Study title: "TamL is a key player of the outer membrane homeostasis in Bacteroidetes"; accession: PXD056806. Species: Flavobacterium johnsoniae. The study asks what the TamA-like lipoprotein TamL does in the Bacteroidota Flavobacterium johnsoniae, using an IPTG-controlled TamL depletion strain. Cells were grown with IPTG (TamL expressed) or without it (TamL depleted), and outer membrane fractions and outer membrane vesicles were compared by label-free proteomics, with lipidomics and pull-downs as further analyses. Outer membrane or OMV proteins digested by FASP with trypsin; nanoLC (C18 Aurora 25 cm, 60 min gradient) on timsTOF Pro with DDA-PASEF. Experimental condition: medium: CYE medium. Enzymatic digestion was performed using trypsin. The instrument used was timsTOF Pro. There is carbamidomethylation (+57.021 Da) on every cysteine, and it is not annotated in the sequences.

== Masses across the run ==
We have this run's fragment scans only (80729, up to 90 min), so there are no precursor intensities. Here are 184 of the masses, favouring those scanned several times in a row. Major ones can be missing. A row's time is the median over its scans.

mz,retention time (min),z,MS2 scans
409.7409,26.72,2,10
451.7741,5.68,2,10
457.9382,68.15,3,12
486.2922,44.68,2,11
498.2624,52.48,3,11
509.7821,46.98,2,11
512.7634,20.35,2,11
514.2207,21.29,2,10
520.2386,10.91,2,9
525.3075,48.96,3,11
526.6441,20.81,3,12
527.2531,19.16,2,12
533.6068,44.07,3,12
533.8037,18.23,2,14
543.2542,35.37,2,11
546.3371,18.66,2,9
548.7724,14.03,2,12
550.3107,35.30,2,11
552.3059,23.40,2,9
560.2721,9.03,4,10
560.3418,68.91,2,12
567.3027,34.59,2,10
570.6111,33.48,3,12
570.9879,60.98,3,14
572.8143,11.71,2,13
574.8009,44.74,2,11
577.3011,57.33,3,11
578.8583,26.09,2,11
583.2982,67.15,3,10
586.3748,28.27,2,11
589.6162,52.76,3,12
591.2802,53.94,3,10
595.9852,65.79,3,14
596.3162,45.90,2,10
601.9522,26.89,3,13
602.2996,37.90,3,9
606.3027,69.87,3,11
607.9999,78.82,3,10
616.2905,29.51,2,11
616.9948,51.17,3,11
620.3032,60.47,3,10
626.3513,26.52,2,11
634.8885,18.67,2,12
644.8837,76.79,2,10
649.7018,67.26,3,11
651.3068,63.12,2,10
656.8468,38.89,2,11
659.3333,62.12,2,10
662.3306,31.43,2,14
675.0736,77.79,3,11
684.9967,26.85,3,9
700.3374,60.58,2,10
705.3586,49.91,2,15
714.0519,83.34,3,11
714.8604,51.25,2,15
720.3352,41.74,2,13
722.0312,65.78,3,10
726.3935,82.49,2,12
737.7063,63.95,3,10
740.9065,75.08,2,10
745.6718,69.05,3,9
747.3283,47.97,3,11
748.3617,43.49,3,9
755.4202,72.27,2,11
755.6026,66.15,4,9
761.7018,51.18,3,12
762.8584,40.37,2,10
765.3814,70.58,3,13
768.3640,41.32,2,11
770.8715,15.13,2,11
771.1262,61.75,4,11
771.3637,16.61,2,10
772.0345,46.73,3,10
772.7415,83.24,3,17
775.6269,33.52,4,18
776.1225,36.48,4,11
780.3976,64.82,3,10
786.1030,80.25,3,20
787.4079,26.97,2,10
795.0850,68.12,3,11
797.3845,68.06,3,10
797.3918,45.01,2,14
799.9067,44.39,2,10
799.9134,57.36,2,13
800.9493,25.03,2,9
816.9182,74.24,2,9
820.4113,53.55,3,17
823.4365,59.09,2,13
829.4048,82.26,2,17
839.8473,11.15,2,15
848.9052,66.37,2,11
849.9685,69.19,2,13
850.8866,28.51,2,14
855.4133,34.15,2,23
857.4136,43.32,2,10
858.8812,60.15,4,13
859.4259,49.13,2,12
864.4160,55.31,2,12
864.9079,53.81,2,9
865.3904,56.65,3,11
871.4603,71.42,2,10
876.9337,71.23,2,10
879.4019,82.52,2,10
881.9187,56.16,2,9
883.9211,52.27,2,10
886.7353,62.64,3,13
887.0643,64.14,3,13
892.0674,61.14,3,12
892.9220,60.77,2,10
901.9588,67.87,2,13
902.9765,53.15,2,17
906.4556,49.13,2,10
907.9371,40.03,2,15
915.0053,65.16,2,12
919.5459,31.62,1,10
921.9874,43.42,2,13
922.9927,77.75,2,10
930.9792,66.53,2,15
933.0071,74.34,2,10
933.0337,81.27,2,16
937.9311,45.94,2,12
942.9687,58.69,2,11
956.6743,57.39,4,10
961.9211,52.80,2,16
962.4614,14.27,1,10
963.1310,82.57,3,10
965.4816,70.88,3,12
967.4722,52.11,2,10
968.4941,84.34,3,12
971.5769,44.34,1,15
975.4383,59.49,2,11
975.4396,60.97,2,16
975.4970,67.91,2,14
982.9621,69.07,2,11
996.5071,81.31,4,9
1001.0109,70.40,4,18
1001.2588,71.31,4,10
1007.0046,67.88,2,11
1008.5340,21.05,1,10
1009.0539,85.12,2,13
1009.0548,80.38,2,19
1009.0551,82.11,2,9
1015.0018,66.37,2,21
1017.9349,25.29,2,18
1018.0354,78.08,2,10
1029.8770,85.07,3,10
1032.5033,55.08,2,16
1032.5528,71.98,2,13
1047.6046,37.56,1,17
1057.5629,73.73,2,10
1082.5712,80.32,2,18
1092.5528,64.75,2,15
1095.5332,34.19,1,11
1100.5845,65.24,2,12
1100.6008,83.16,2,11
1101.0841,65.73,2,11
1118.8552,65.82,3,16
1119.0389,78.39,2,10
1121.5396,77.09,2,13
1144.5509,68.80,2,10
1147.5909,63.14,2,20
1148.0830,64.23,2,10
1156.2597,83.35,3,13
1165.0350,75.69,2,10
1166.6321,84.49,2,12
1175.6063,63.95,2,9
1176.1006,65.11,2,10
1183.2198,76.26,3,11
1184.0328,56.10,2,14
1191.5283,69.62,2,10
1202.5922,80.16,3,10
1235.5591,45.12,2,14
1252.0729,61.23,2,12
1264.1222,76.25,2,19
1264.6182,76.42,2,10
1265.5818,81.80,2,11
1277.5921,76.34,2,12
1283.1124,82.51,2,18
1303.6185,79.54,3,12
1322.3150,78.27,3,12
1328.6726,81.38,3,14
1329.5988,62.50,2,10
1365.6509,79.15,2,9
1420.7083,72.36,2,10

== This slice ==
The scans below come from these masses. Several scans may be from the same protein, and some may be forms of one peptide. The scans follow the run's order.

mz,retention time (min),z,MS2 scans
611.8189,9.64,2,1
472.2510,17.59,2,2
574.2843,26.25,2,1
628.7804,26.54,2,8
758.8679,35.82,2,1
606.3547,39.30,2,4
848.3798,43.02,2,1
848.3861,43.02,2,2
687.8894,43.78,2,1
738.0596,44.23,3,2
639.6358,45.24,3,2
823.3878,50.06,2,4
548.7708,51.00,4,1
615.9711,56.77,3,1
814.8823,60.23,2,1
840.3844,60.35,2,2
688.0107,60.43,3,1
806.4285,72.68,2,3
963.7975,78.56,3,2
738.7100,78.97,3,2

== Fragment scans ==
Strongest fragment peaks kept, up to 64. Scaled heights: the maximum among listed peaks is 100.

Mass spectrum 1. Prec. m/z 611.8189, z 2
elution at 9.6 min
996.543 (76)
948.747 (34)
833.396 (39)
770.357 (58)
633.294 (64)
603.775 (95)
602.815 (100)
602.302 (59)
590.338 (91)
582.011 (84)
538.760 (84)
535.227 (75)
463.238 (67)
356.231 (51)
Top hit: NIKPHGNEWK - 90%
Source protein: SprT-like family protein (SAMN05444388_103437, A0A1M5LER2)
Fragment assignments: b3 = 356.231; int(PHGNE) = 535.227; b9++ = 538.760; b5 = 590.338; precursor-H2O++ = 602.815; y5 = 633.294; y6 = 770.357

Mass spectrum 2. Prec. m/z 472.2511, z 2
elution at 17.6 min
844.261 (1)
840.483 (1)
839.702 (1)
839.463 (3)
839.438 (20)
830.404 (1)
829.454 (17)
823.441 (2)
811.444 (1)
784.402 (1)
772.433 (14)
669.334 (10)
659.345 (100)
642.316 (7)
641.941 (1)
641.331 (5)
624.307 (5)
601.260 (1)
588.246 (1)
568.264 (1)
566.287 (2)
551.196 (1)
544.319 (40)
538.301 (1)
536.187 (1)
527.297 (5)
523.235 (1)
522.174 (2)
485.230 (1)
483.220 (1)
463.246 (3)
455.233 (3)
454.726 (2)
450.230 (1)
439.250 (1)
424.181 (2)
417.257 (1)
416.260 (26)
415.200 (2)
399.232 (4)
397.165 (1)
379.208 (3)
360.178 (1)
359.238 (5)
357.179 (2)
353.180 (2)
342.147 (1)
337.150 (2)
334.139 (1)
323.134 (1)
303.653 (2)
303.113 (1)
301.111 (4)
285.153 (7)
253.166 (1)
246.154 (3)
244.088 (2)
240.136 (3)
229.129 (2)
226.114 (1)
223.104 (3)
Top hit: NGIDQGIAR - 99%
Source protein: Isocitrate lyase (Fjoh_1739, A5FJ46)
Fragment assignments: y2-NH3 = 229.129; y2 = 246.154; b3 = 285.153; int(IDQ) = 357.179; y3 = 359.238; y4-NH3 = 399.232; y4 = 416.260; precursor-H2O++ = 463.246; y5-NH3 = 527.297; y5 = 544.319; y6-H2O = 641.331; y6-NH3 = 642.316; y6 = 659.345; y7 = 772.433; y8-H2O = 811.444; y8 = 829.454

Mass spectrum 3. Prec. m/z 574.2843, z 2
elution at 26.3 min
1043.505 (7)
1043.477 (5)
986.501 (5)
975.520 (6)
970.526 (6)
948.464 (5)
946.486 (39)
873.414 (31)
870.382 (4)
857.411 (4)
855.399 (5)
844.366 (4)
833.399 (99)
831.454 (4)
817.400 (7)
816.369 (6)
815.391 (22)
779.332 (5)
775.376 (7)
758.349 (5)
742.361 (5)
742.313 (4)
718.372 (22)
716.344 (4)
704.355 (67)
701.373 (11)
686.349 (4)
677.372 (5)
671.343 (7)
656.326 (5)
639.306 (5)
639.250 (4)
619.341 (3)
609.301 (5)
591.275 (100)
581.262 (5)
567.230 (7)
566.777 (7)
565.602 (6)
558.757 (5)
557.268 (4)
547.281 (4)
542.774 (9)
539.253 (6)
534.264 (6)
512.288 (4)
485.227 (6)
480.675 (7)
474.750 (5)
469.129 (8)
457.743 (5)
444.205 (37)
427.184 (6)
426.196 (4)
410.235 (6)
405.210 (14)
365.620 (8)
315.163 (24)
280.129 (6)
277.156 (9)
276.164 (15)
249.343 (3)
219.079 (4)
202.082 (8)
Top hit: NSLEIGEETR - 99%
Source protein: Transcriptional regulator, LacI family (SAMN05444388_101541, A0A1M6QQ19)
Fragment assignments: b2 = 202.082; y2 = 276.164; b3 = 315.163; y3 = 405.210; b4-H2O = 426.196; b4-NH3 = 427.184; b4 = 444.205; y5 = 591.275; y6-H2O = 686.349; y6 = 704.355; y7-H2O = 815.391; y7-NH3 = 816.369; y7 = 833.399; y8 = 946.486

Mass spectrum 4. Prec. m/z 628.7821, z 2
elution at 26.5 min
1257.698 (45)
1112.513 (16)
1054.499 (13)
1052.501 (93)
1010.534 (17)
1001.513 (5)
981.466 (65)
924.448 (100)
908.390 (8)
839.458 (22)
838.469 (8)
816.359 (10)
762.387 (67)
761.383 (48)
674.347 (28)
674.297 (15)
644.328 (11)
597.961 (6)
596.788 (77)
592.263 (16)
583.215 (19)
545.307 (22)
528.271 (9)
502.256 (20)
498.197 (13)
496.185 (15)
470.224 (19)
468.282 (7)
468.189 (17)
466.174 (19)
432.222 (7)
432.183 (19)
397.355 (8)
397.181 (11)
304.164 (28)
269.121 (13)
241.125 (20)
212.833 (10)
Top hit: GM[Oxidation]AGYSELQER - 99%
Source protein: Isocitrate lyase (Fjoh_1739, A5FJ46)
Fragment assignments: y2 = 304.164; y3 = 432.222; a5 = 468.189; b5 = 496.185; y4-NH3 = 528.271; y4 = 545.307; b6 = 583.215; precursor-CH4SO++ = 596.788; y5 = 674.347; y6 = 761.383; y7 = 924.448; y8 = 981.466; y9 = 1052.501

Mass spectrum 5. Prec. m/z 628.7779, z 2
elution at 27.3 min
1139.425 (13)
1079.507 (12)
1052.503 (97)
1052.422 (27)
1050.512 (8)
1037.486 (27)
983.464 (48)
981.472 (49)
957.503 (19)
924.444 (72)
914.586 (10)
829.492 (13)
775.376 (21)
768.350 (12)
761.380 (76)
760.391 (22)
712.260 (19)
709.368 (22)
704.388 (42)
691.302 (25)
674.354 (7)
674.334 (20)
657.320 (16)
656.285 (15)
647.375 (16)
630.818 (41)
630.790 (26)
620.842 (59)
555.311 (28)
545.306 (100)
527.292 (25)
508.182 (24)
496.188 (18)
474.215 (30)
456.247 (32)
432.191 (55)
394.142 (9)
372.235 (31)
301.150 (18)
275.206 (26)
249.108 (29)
The same precursor as scan 4. The peaks in common include that scan's b5, y4, y5, y6, y7, y8 and y9.
Top hit: GM[Oxidation]AGYSELQER - 90%
Source protein: Isocitrate lyase (Fjoh_1739, A5FJ46)
Fragment assignments: b5-CH4SO = 432.191; b5 = 496.188; y4-H2O = 527.292; y4 = 545.306; y5-NH3 = 657.320; y5 = 674.354; b7 = 712.260; y6 = 761.380; y7 = 924.444; y8 = 981.472; y9 = 1052.503

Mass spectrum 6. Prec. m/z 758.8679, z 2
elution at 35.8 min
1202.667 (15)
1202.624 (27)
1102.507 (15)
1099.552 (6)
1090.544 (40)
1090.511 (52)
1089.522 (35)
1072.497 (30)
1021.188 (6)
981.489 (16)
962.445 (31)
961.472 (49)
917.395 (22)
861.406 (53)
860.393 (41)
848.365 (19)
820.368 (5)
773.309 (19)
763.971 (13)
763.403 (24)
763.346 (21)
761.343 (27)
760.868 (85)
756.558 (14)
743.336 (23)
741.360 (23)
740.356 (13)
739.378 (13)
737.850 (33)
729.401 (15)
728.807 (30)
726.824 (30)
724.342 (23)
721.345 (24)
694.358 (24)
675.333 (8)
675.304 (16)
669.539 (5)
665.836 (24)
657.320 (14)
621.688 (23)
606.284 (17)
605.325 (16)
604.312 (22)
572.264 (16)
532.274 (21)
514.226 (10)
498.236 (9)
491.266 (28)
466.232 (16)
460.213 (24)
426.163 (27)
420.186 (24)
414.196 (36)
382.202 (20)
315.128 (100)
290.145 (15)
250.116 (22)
Top hit: ADQIQTVNN[Deamidated]IEDR - 70% or ADQIQTVN[Deamidated]NIEDR - 30%
Same sequence; the site is what is uncertain.
Source protein: Isocitrate lyase (Fjoh_1739, A5FJ46)
Fragment assignments under the best match: y2 = 290.145; b3 = 315.128; y4 = 532.274; b6 = 657.320; y11++ = 665.836; y6-H2O = 743.336; y6 = 761.343; y8 = 961.472; y9-NH3 = 1072.497; y9 = 1089.522; y10 = 1202.624

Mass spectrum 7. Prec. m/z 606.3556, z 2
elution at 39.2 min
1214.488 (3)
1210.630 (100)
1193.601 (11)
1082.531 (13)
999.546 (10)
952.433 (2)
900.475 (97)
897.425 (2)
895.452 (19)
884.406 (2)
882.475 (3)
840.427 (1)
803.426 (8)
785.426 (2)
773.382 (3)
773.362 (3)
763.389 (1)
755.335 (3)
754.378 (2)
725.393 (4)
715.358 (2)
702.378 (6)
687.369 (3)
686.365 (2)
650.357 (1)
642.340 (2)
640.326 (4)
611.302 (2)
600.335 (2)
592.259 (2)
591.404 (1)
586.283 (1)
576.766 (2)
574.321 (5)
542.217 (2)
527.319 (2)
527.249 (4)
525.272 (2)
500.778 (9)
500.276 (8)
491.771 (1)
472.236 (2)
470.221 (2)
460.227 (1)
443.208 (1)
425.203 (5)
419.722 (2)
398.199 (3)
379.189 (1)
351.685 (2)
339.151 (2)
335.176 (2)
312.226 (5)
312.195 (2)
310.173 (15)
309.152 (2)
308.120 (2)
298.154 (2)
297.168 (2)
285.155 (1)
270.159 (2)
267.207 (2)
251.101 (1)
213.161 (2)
Top hit: VLVPTQEAINK - 99%
Source protein: Isocitrate lyase (Fjoh_1739, A5FJ46)
Fragment assignments: b2 = 213.161; b3 = 312.226; y9-NH3++ = 491.771; y9++ = 500.276; y9++ iso1 = 500.778; int(PTQEA) = 527.249; y5 = 574.321; int(PTQEAI) = 640.326; y6 = 702.378; y7-H2O = 785.426; y7 = 803.426; y8-H2O = 882.475; y8 = 900.475; y9 = 999.546
Likely interfering peptide: KWGNISVDYK [z=2] - y3 = 425.203; y5 = 611.302; b6 = 686.365; y8 = 895.452

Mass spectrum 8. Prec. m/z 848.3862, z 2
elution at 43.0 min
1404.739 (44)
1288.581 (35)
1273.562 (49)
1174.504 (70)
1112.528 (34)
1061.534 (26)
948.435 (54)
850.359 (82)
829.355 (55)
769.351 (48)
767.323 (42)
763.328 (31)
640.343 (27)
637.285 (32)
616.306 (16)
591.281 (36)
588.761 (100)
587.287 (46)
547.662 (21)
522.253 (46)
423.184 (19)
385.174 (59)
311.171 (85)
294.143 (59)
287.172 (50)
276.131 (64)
Top hit: SAITAM[Oxidation]EHSTEVEQF - 90%
Source protein: Isocitrate lyase (Fjoh_1739, A5FJ46)
Fragment assignments: y2-H2O = 276.131; y2 = 294.143; y3 = 423.184; y4 = 522.253; b6 = 591.281; b12++ = 637.285; y13++ = 769.351; b11 = 1174.504; b12 = 1273.562

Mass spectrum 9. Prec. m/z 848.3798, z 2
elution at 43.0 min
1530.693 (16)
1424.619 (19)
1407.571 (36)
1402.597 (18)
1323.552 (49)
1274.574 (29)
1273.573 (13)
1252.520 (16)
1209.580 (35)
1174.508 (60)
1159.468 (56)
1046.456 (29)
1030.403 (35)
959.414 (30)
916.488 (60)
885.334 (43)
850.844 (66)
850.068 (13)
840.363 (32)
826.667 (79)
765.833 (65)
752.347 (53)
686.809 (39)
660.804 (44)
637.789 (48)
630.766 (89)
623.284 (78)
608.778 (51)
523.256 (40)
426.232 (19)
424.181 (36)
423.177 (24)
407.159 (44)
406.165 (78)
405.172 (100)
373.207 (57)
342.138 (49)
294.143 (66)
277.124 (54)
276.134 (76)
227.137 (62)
The same precursor as scan 8 and at about the same time. The peaks in common include that scan's b11, b12 and y2.
Top hit: SAITAM[Oxidation]EHSTEVEQF - 99%
Source protein: Isocitrate lyase (Fjoh_1739, A5FJ46)
Fragment assignments: y2-H2O = 276.134; y2 = 294.143; b4 = 373.207; y3-H2O = 405.172; y3-NH3 = 406.165; b5-H2O = 426.232; y6 = 752.347; b14++ = 765.833; y8-NH3 = 959.414; b11 = 1174.508; b12-CH4SO = 1209.580; y10 = 1252.520; b12 = 1273.573; y11 = 1323.552; b13 = 1402.597; y12-NH3 = 1407.571; y12 = 1424.619; b14 = 1530.693

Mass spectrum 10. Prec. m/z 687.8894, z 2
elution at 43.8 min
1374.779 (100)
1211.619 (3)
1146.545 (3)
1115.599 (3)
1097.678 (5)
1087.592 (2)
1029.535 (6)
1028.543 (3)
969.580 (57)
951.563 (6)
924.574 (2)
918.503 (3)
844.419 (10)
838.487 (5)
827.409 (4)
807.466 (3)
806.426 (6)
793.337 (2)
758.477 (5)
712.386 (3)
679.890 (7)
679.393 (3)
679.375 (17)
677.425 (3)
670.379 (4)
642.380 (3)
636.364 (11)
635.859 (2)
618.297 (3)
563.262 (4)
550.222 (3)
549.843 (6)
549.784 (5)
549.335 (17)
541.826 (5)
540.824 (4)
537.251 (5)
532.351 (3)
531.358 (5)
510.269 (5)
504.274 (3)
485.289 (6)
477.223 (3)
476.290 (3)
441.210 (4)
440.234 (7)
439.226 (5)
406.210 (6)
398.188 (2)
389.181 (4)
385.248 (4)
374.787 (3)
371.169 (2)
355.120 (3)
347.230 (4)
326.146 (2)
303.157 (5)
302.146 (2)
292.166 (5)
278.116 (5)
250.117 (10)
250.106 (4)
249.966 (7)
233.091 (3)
Top hit: NYKPNNIALSLK - 99%
Source protein: Transcriptional regulator, LacI family (SAMN05444388_101541, A0A1M6QQ19)
Fragment assignments: a2 = 250.117; b2 = 278.116; int(YK) = 292.166; int(PNN) = 326.146; y3 = 347.230; int(IALS) = 385.248; b3-NH3 = 389.181; b3 = 406.210; y9-H2O++ = 476.290; y9++ = 485.289; int(PNNIA) = 510.269; y5 = 531.358; y10-NH3++ = 540.824; y10++ = 549.335; b10-NH3++ = 549.784; precursor-NH3++ = 679.375; y7 = 758.477; b7-NH3 = 827.409; b7 = 844.419; y9-H2O = 951.563; y9 = 969.580; b9 = 1028.543; a10 = 1087.592; y10 = 1097.678; b10 = 1115.599; b11-NH3 = 1211.619; precursor = 1374.779

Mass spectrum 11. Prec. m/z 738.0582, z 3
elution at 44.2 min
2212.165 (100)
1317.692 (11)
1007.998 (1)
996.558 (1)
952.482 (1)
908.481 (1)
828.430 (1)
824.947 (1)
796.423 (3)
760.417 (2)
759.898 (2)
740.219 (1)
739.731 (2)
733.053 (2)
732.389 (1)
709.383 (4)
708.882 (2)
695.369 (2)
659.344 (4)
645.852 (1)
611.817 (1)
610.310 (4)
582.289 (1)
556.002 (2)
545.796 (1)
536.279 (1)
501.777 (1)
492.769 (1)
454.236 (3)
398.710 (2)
Top hit: KGVERPYTASEVVTLQGSYK - 90%
Source protein: Isocitrate lyase (Fjoh_1739, A5FJ46)
Fragment assignments: y7++ = 398.710; y4 = 454.236; b9-H2O++ = 492.769; b9++ = 501.777; b10-H2O++ = 536.279; y5 = 582.289; b12++ = 659.344; y6 = 695.369; b13++ = 708.882; precursor-NH3+++ = 732.389; y7 = 796.423; b17++ = 908.481; b12 = 1317.692; precursor = 2212.165

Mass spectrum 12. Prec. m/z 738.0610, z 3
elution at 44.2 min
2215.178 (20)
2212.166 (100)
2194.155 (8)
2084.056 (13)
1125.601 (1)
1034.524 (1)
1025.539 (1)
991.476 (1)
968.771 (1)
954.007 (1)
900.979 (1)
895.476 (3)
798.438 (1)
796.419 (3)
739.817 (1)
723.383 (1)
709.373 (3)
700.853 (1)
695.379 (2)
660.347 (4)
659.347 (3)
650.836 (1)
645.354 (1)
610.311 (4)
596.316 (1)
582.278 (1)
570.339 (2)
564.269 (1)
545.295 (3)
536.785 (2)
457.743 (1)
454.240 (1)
Same precursor as scan 11 and at about the same time. Shared peaks include that scan's b12++, y5, y6 and y7.
Top hit: KGVERPYTASEVVTLQGSYK - 90%
Source protein: Isocitrate lyase (Fjoh_1739, A5FJ46)
Fragment assignments: b8-NH3++ = 457.743; b10-NH3++ = 536.785; b10++ = 545.295; y5-H2O = 564.269; b5 = 570.339; y5 = 582.278; b12-NH3++ = 650.836; b12++ = 659.347; y6 = 695.379; y7 = 796.419; y8 = 895.476; y19 = 2084.056; precursor = 2212.166

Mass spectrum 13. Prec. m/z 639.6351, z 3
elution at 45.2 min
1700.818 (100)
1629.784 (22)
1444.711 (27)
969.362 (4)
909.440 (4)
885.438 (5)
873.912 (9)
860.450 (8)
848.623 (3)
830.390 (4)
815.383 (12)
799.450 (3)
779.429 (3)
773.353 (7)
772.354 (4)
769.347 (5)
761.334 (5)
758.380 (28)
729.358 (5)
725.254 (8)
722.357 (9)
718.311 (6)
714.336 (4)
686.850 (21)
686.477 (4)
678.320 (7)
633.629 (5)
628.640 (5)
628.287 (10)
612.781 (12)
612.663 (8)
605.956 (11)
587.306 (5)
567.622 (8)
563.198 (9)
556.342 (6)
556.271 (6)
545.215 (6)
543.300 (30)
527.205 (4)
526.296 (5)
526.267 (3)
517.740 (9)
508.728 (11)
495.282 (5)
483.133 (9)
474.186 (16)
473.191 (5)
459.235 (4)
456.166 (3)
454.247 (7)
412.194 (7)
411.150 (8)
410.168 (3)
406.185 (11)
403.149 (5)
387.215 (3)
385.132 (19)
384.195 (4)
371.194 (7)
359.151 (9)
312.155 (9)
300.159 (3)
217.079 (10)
Top hit: TDADAANLLTSDADPRDR - 99%
Source protein: Isocitrate lyase (Fjoh_1739, A5FJ46)
Fragment assignments: b2 = 217.079; b4-H2O = 385.132; b4 = 403.149; b5-H2O = 456.166; b5 = 474.186; y4-NH3 = 526.267; b6-H2O = 527.205; y4 = 543.300; b6 = 545.215; y17+++ = 605.956; precursor-H2O+++ = 633.629; y12-NH3++ = 678.320; y12++ = 686.850; y13++ = 722.357; y6 = 729.358; b8 = 772.354; y15++ = 815.383; b9 = 885.438; y15 = 1629.784; y16 = 1700.818

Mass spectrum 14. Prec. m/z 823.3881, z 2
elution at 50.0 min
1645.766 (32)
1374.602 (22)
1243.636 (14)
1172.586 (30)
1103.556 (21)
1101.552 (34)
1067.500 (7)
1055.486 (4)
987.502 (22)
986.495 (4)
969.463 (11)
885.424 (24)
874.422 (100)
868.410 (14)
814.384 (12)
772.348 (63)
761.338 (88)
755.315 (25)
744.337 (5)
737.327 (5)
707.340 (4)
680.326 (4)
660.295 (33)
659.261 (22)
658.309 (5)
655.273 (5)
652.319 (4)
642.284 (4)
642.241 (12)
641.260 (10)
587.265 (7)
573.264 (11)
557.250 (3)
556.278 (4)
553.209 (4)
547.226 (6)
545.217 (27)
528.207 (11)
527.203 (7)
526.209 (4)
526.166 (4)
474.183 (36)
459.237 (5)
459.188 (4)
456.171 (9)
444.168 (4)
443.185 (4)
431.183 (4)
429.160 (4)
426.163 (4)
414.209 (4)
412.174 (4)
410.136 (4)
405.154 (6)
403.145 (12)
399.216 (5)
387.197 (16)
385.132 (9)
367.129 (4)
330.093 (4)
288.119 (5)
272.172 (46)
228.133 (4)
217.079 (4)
Relative to scan 13, the neutral mass is about 271.12 Da lighter. Recurring here: scan 13's b2, b4, b5, b6, b8 and b9. Shifted by that mass: scan 13's y4 to 272.172 (y2 here).
Top hit: TDADAANLLTSDADPR - 99%
Source protein: Isocitrate lyase (Fjoh_1739, A5FJ46)
Fragment assignments: b2 = 217.079; int(NL) = 228.133; y2 = 272.172; b3 = 288.119; b4-H2O = 385.132; y3 = 387.197; b4 = 403.145; b5-H2O = 456.171; b5 = 474.183; b6-H2O = 527.203; b6 = 545.217; y5 = 573.264; b7-H2O = 641.260; b7-NH3 = 642.241; y6-H2O = 642.284; b7 = 659.261; y6 = 660.295; b8-NH3 = 755.315; y7 = 761.338; b8 = 772.348; precursor-H2O++ = 814.384; b9-NH3 = 868.410; y8 = 874.422; b9 = 885.424; b10-NH3 = 969.463; b10 = 986.495; y9 = 987.502; b11-H2O = 1055.486; y10 = 1101.552; y11 = 1172.586; y12 = 1243.636; b14 = 1374.602; precursor = 1645.766

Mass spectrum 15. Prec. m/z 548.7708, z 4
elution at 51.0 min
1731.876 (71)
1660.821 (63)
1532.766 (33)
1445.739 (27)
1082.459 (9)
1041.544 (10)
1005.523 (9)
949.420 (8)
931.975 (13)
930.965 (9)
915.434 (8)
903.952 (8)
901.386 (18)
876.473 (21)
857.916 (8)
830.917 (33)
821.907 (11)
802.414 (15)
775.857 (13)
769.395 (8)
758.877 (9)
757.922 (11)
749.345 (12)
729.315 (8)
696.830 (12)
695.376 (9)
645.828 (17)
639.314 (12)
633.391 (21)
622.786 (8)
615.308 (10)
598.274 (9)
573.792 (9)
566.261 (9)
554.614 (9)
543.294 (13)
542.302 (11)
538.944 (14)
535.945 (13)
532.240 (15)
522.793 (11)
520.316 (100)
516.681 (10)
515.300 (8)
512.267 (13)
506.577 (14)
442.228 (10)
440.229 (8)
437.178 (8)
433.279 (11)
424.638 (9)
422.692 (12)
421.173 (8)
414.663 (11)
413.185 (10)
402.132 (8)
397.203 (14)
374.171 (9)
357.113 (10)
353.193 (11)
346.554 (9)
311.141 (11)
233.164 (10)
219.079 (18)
Top hit: SMIEAGASGVHFEDQLSSAKK - 99%
Source protein: Isocitrate lyase (Fjoh_1739, A5FJ46)
Fragment assignments: b2 = 219.079; int(MIE) = 374.171; y4 = 433.279; y5 = 520.316; b5 = 532.240; y6 = 633.391; b8-H2O = 729.315; y15++ = 802.414; y16-H2O++ = 821.907; y16++ = 830.917; y17-NH3++ = 857.916; y8 = 876.473; y18++ = 930.965; y9 = 1005.523; y13 = 1445.739; y14 = 1532.766; y16 = 1660.821; y17 = 1731.876

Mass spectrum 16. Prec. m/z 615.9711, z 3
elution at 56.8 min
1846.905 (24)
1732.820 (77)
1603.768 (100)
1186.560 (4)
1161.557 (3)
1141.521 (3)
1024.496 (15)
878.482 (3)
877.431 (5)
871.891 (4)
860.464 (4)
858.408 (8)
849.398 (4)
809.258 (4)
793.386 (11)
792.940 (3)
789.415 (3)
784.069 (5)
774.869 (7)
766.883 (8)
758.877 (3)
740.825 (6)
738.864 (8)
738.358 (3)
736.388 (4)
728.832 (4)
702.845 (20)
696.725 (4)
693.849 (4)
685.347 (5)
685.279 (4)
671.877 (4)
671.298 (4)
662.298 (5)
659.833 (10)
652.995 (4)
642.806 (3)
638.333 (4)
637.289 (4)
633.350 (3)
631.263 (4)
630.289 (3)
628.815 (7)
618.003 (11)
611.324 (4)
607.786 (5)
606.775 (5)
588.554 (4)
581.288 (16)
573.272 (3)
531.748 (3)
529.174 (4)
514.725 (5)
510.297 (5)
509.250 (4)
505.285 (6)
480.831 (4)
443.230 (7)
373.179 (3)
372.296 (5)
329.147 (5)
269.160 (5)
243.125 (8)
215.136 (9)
Top hit: IEAGASGVHFEDQLSSAK - 99%
Source protein: Isocitrate lyase (Fjoh_1739, A5FJ46)
Fragment assignments: a2 = 215.136; int(EAGA) = 329.147; y10++ = 581.288; y6 = 633.350; b13-H2O++ = 662.298; b13++ = 671.298; b8 = 685.347; y13-H2O++ = 693.849; y13++ = 702.845; y14++ = 738.358; y15++ = 766.883; y16-H2O++ = 793.386; y17-NH3++ = 858.408; y8 = 877.431; y9 = 1024.496; y10 = 1161.557; y16 = 1603.768; y17 = 1732.820

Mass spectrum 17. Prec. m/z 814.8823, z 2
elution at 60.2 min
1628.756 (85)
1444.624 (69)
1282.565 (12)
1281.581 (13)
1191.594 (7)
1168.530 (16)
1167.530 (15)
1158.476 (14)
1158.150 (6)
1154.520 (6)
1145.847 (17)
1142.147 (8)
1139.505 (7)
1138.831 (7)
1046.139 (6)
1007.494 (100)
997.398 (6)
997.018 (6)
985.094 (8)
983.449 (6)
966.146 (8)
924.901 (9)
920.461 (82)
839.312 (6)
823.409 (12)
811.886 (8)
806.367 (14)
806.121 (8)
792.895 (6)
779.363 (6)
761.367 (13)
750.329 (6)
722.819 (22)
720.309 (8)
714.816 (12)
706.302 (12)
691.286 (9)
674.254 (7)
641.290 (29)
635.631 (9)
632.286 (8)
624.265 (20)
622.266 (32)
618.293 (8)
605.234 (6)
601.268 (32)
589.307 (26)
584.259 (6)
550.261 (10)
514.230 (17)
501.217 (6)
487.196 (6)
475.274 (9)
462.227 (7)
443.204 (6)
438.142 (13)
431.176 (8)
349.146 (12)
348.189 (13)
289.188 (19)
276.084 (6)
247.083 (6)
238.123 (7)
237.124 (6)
Top hit: LAYNCSPSFNWAAK - 99%
Source protein: Isocitrate lyase (Fjoh_1739, A5FJ46)
Fragment assignments: y3 = 289.188; b3 = 348.189; int(YNC) = 438.142; int(NWAA) = 443.204; b4 = 462.227; y4 = 475.274; y10++ = 584.259; y5 = 589.307; b5-NH3 = 605.234; b5 = 622.266; y11-H2O++ = 632.286; y11++ = 641.290; b6-H2O = 691.286; y12++ = 722.819; precursor-NH3++ = 806.367; y7 = 823.409; y8 = 920.461; y9 = 1007.494; y10 = 1167.530; y10 iso1 = 1168.530; y11 = 1281.581; y12 = 1444.624; precursor = 1628.756

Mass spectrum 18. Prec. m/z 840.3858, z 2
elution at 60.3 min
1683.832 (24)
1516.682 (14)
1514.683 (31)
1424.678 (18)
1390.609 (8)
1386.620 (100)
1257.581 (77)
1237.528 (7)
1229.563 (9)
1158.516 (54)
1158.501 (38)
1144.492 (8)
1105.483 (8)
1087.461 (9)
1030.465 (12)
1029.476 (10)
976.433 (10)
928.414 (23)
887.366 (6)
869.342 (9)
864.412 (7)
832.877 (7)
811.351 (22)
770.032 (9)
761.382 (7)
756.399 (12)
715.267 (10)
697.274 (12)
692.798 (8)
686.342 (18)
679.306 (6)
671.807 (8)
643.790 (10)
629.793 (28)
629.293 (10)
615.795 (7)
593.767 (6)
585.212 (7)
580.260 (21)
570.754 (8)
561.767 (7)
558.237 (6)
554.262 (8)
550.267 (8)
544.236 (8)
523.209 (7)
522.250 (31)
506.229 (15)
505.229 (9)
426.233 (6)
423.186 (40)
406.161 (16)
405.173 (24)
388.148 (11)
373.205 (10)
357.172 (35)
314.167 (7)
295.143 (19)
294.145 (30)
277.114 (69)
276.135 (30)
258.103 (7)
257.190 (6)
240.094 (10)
Against scan 9, the neutral mass is about 15.99 Da lighter. The peaks in common include scan 9's b4 and y2. Shifted by that mass: scan 9's b11 to 1158.516, b12 to 1257.581, b13 to 1386.620, b14 to 1514.683.
Top hit: SAITAMEHSTEVEQF - 99%
Source protein: Isocitrate lyase (Fjoh_1739, A5FJ46)
Fragment assignments: y2-H2O = 276.135; y2-NH3 = 277.114; y2 = 294.145; b4 = 373.205; y3-H2O = 405.173; y3-NH3 = 406.161; y3 = 423.186; b5-H2O = 426.233; y4-NH3 = 505.229; b10-H2O++ = 506.229; y4 = 522.250; y9-H2O++ = 544.236; b11-H2O++ = 570.754; b12++ = 629.293; b9 = 928.414; y8 = 976.433; b10 = 1029.476; y9-H2O = 1087.461; y9 = 1105.483; b11 = 1158.516; b12 = 1257.581; b13 = 1386.620; y12-H2O = 1390.609; b14 = 1514.683

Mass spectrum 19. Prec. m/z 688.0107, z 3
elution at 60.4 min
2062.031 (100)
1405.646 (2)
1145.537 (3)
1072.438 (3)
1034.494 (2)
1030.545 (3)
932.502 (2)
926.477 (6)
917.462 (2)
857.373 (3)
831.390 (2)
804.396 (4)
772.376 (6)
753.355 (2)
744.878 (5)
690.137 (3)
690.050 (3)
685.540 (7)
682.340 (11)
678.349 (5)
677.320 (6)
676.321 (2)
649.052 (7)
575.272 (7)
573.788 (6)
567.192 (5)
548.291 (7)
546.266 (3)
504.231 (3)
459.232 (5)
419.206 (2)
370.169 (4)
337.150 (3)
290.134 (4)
Top hit: QRDEQIFDLIQEEKDR - 90%
Source protein: Serine hydroxymethyltransferase (glyA, A5FEF4)
Fragment assignments: b7++ = 459.232; y5 = 676.321; precursor-NH3+++ = 682.340; b6-NH3 = 753.355; y6 = 804.396; b7 = 917.462; y8 = 1030.545; b9 = 1145.537; precursor = 2062.031

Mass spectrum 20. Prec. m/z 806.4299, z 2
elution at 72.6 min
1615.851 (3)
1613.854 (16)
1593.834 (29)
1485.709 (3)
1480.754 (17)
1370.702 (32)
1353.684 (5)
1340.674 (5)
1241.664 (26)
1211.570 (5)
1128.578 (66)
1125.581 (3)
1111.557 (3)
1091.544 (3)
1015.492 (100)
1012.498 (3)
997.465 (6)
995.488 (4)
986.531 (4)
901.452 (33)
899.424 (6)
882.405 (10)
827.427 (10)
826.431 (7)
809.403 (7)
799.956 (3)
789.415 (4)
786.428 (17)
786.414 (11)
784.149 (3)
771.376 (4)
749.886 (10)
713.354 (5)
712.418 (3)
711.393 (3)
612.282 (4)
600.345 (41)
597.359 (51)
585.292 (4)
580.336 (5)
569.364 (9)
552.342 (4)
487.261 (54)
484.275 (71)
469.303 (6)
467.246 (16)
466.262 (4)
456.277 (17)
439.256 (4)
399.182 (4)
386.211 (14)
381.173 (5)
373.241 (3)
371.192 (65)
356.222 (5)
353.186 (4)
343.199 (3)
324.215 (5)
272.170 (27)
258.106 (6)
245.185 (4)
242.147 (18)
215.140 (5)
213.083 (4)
Top hit: IQELINDWITNPR - 99%
Source protein: Isocitrate lyase (Fjoh_1739, A5FJ46)
Fragment assignments: int(IT) = 215.140; b2 = 242.147; int(QE) = 258.106; y2 = 272.170; a3 = 343.199; b3-H2O = 353.186; b3 = 371.192; y3 = 386.211; a4 = 456.277; b4-H2O = 466.262; b4-NH3 = 467.246; b4 = 484.275; y4 = 487.261; a5 = 569.364; b5-NH3 = 580.336; b5 = 597.359; y5 = 600.345; b6 = 711.393; y12++ = 749.886; y6 = 786.428; b7-NH3 = 809.403; b7 = 826.431; y7 = 901.452; b8-NH3 = 995.488; b8 = 1012.498; y8 = 1015.492; y9-NH3 = 1111.557; b9 = 1125.581; y9 = 1128.578; y10 = 1241.664; b11 = 1340.674; y11-NH3 = 1353.684; y11 = 1370.702; y12-H2O = 1480.754

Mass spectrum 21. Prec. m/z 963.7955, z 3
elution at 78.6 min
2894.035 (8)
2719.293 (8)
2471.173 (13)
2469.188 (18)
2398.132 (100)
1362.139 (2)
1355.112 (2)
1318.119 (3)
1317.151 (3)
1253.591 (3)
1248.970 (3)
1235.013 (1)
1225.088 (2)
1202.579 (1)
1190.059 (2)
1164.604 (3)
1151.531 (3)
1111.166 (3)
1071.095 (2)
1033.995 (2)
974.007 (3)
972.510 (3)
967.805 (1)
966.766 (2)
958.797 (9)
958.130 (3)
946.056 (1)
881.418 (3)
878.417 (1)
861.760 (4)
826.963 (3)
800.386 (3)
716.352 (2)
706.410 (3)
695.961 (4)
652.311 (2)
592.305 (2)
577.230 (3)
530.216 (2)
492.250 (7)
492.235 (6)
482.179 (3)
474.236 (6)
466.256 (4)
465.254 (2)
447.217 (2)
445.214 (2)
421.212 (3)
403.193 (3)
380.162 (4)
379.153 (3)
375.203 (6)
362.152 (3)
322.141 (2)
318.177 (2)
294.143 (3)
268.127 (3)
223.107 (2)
Top hit: GLSYAPYADLIWMETSNPDLDYARK - 60%
Source protein: Isocitrate lyase (Fjoh_1739, A5FJ46), if the peptide is right
Fragment assignments: int(SYA) = 322.141; b4 = 421.212; b5-H2O = 474.236; b5 = 492.250; precursor-NH3+++ = 958.130; y17++ = 1033.995; b11 = 1164.604; y20 = 2398.132; y21 = 2469.188; y23 = 2719.293

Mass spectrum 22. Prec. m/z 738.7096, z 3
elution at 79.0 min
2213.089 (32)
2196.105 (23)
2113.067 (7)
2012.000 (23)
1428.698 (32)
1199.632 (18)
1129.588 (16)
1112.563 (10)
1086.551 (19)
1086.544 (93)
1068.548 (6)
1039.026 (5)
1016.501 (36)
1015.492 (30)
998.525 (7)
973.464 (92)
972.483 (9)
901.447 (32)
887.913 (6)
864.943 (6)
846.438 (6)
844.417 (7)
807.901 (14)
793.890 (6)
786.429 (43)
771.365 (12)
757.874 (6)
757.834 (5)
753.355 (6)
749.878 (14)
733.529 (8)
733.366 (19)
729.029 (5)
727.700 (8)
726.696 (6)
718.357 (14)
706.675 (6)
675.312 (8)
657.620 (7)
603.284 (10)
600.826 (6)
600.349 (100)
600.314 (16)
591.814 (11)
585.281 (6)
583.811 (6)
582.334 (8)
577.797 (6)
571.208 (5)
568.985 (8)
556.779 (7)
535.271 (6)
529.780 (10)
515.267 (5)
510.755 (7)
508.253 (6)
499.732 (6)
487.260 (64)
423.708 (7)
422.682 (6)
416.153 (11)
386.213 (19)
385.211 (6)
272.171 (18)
Against scan 20, this peptide measures about 602.26 Da heavier. Shared peaks include scan 20's y2, y3, y4, y5, y6, y7, y8 and y12++. Shifted by that mass: that scan's b2 to 844.417 (b7 here), b3 to 973.464 (b8 here), b4 to 1086.544 (b9 here), b5 to 1199.632 (b10 here), b7 to 1428.698 (b12 here).
Top hit: TTEDRIQELINDWITNPR - 99%
Source protein: Isocitrate lyase (Fjoh_1739, A5FJ46)
Fragment assignments: y2 = 272.171; y3 = 386.213; y4 = 487.260; y8-NH3++ = 499.732; y8++ = 508.253; b9-NH3++ = 535.271; y5-H2O = 582.334; b10-NH3++ = 591.814; b10++ = 600.314; y5 = 600.349; b5 = 603.284; y12++ = 749.878; y6 = 786.429; b13++ = 807.901; b7 = 844.417; y7 = 901.447; b8 = 973.464; y8 = 1015.492; y8 iso1 = 1016.501; b9-H2O = 1068.548; b9 = 1086.544; b10 = 1199.632; b12 = 1428.698; y16 = 2012.000; y17 = 2113.067

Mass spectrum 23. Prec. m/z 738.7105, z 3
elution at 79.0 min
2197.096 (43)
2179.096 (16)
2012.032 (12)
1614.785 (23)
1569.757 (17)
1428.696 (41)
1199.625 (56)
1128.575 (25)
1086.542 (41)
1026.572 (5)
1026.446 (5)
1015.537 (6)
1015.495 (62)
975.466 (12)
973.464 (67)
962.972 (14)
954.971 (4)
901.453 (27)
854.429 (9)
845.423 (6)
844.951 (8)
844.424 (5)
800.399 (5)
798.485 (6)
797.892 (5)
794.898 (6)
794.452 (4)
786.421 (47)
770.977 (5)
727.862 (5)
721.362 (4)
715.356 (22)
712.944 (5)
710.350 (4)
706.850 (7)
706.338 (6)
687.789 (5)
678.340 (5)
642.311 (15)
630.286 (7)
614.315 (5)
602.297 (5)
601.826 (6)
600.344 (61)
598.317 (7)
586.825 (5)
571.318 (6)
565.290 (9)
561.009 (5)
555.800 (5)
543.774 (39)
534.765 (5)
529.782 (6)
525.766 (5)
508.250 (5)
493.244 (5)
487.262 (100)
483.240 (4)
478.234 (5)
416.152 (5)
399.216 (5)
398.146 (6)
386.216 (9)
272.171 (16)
Same precursor as scan 22 and at about the same time. Shared peaks include scan 22's y3, y4, y5, y6, y7, y8, y8++ and y16.
Top hit: TTEDRIQELINDWITNPR - 99%
Source protein: Isocitrate lyase (Fjoh_1739, A5FJ46)
Fragment assignments: y2 = 272.171; y3 = 386.216; b8-H2O++ = 478.234; y4 = 487.262; y8++ = 508.250; b9-H2O++ = 534.765; b9++ = 543.774; y5 = 600.344; b12-NH3++ = 706.338; y6 = 786.421; b7 = 844.424; y7 = 901.453; b16-H2O++ = 962.972; b8 = 973.464; y8 = 1015.495; b9 = 1086.542; y9 = 1128.575; b10 = 1199.625; b12 = 1428.696; b13 = 1614.785; y16 = 2012.032

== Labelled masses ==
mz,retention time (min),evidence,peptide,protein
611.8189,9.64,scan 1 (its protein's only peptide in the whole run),NIKPHGNEWK,SprT-like family protein (A0A1M5LER2) (rests on one peptide)
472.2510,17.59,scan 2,NGIDQGIAR,Isocitrate lyase (A5FJ46)
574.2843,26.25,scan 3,NSLEIGEETR,"Transcriptional regulator, LacI family (A0A1M6QQ19)"
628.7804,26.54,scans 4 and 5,GM[Oxidation]AGYSELQER,Isocitrate lyase (A5FJ46)
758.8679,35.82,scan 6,ADQIQTVNN[Deamidated]IEDR (site uncertain),Isocitrate lyase (A5FJ46)
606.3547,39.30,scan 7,VLVPTQEAINK,Isocitrate lyase (A5FJ46)
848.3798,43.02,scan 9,SAITAM[Oxidation]EHSTEVEQF,Isocitrate lyase (A5FJ46)
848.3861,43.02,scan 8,SAITAM[Oxidation]EHSTEVEQF,Isocitrate lyase (A5FJ46)
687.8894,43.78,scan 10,NYKPNNIALSLK,"Transcriptional regulator, LacI family (A0A1M6QQ19)"
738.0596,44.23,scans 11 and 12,KGVERPYTASEVVTLQGSYK,Isocitrate lyase (A5FJ46)
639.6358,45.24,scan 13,TDADAANLLTSDADPRDR,Isocitrate lyase (A5FJ46)
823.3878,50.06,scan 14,TDADAANLLTSDADPR,Isocitrate lyase (A5FJ46)
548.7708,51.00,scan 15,SMIEAGASGVHFEDQLSSAKK,Isocitrate lyase (A5FJ46)
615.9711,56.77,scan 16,IEAGASGVHFEDQLSSAK,Isocitrate lyase (A5FJ46)
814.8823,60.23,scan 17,LAYNCSPSFNWAAK,Isocitrate lyase (A5FJ46)
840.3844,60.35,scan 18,SAITAMEHSTEVEQF,Isocitrate lyase (A5FJ46)
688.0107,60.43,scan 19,QRDEQIFDLIQEEKDR,glyA
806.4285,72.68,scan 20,IQELINDWITNPR,Isocitrate lyase (A5FJ46)
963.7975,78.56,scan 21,GLSYAPYADLIWMETSNPDLDYARK (uncertain),"Isocitrate lyase (A5FJ46), if the peptide is right"
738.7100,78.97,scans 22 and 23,TTEDRIQELINDWITNPR,Isocitrate lyase (A5FJ46)

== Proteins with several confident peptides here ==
- Scans 2, 4, 5, 6, 7, 8, 9, 11, 12, 13, 14, 15, 16, 17, 18, 20, 22 and 23: 13 peptides of Isocitrate lyase (Fjoh_1739, A5FJ46). These scans cover residues 3-20, 22-41, 129-141, 168-188, 196-206, 227-244, 261-269, 308-321, 367-377 and 412-426 of its 426 residues. Scan 21 may belong here too.
- Scans 3 and 10: 2 peptides of Transcriptional regulator, LacI family (SAMN05444388_101541, A0A1M6QQ19). These scans cover residues 27-36 and 47-58 of its 343 residues.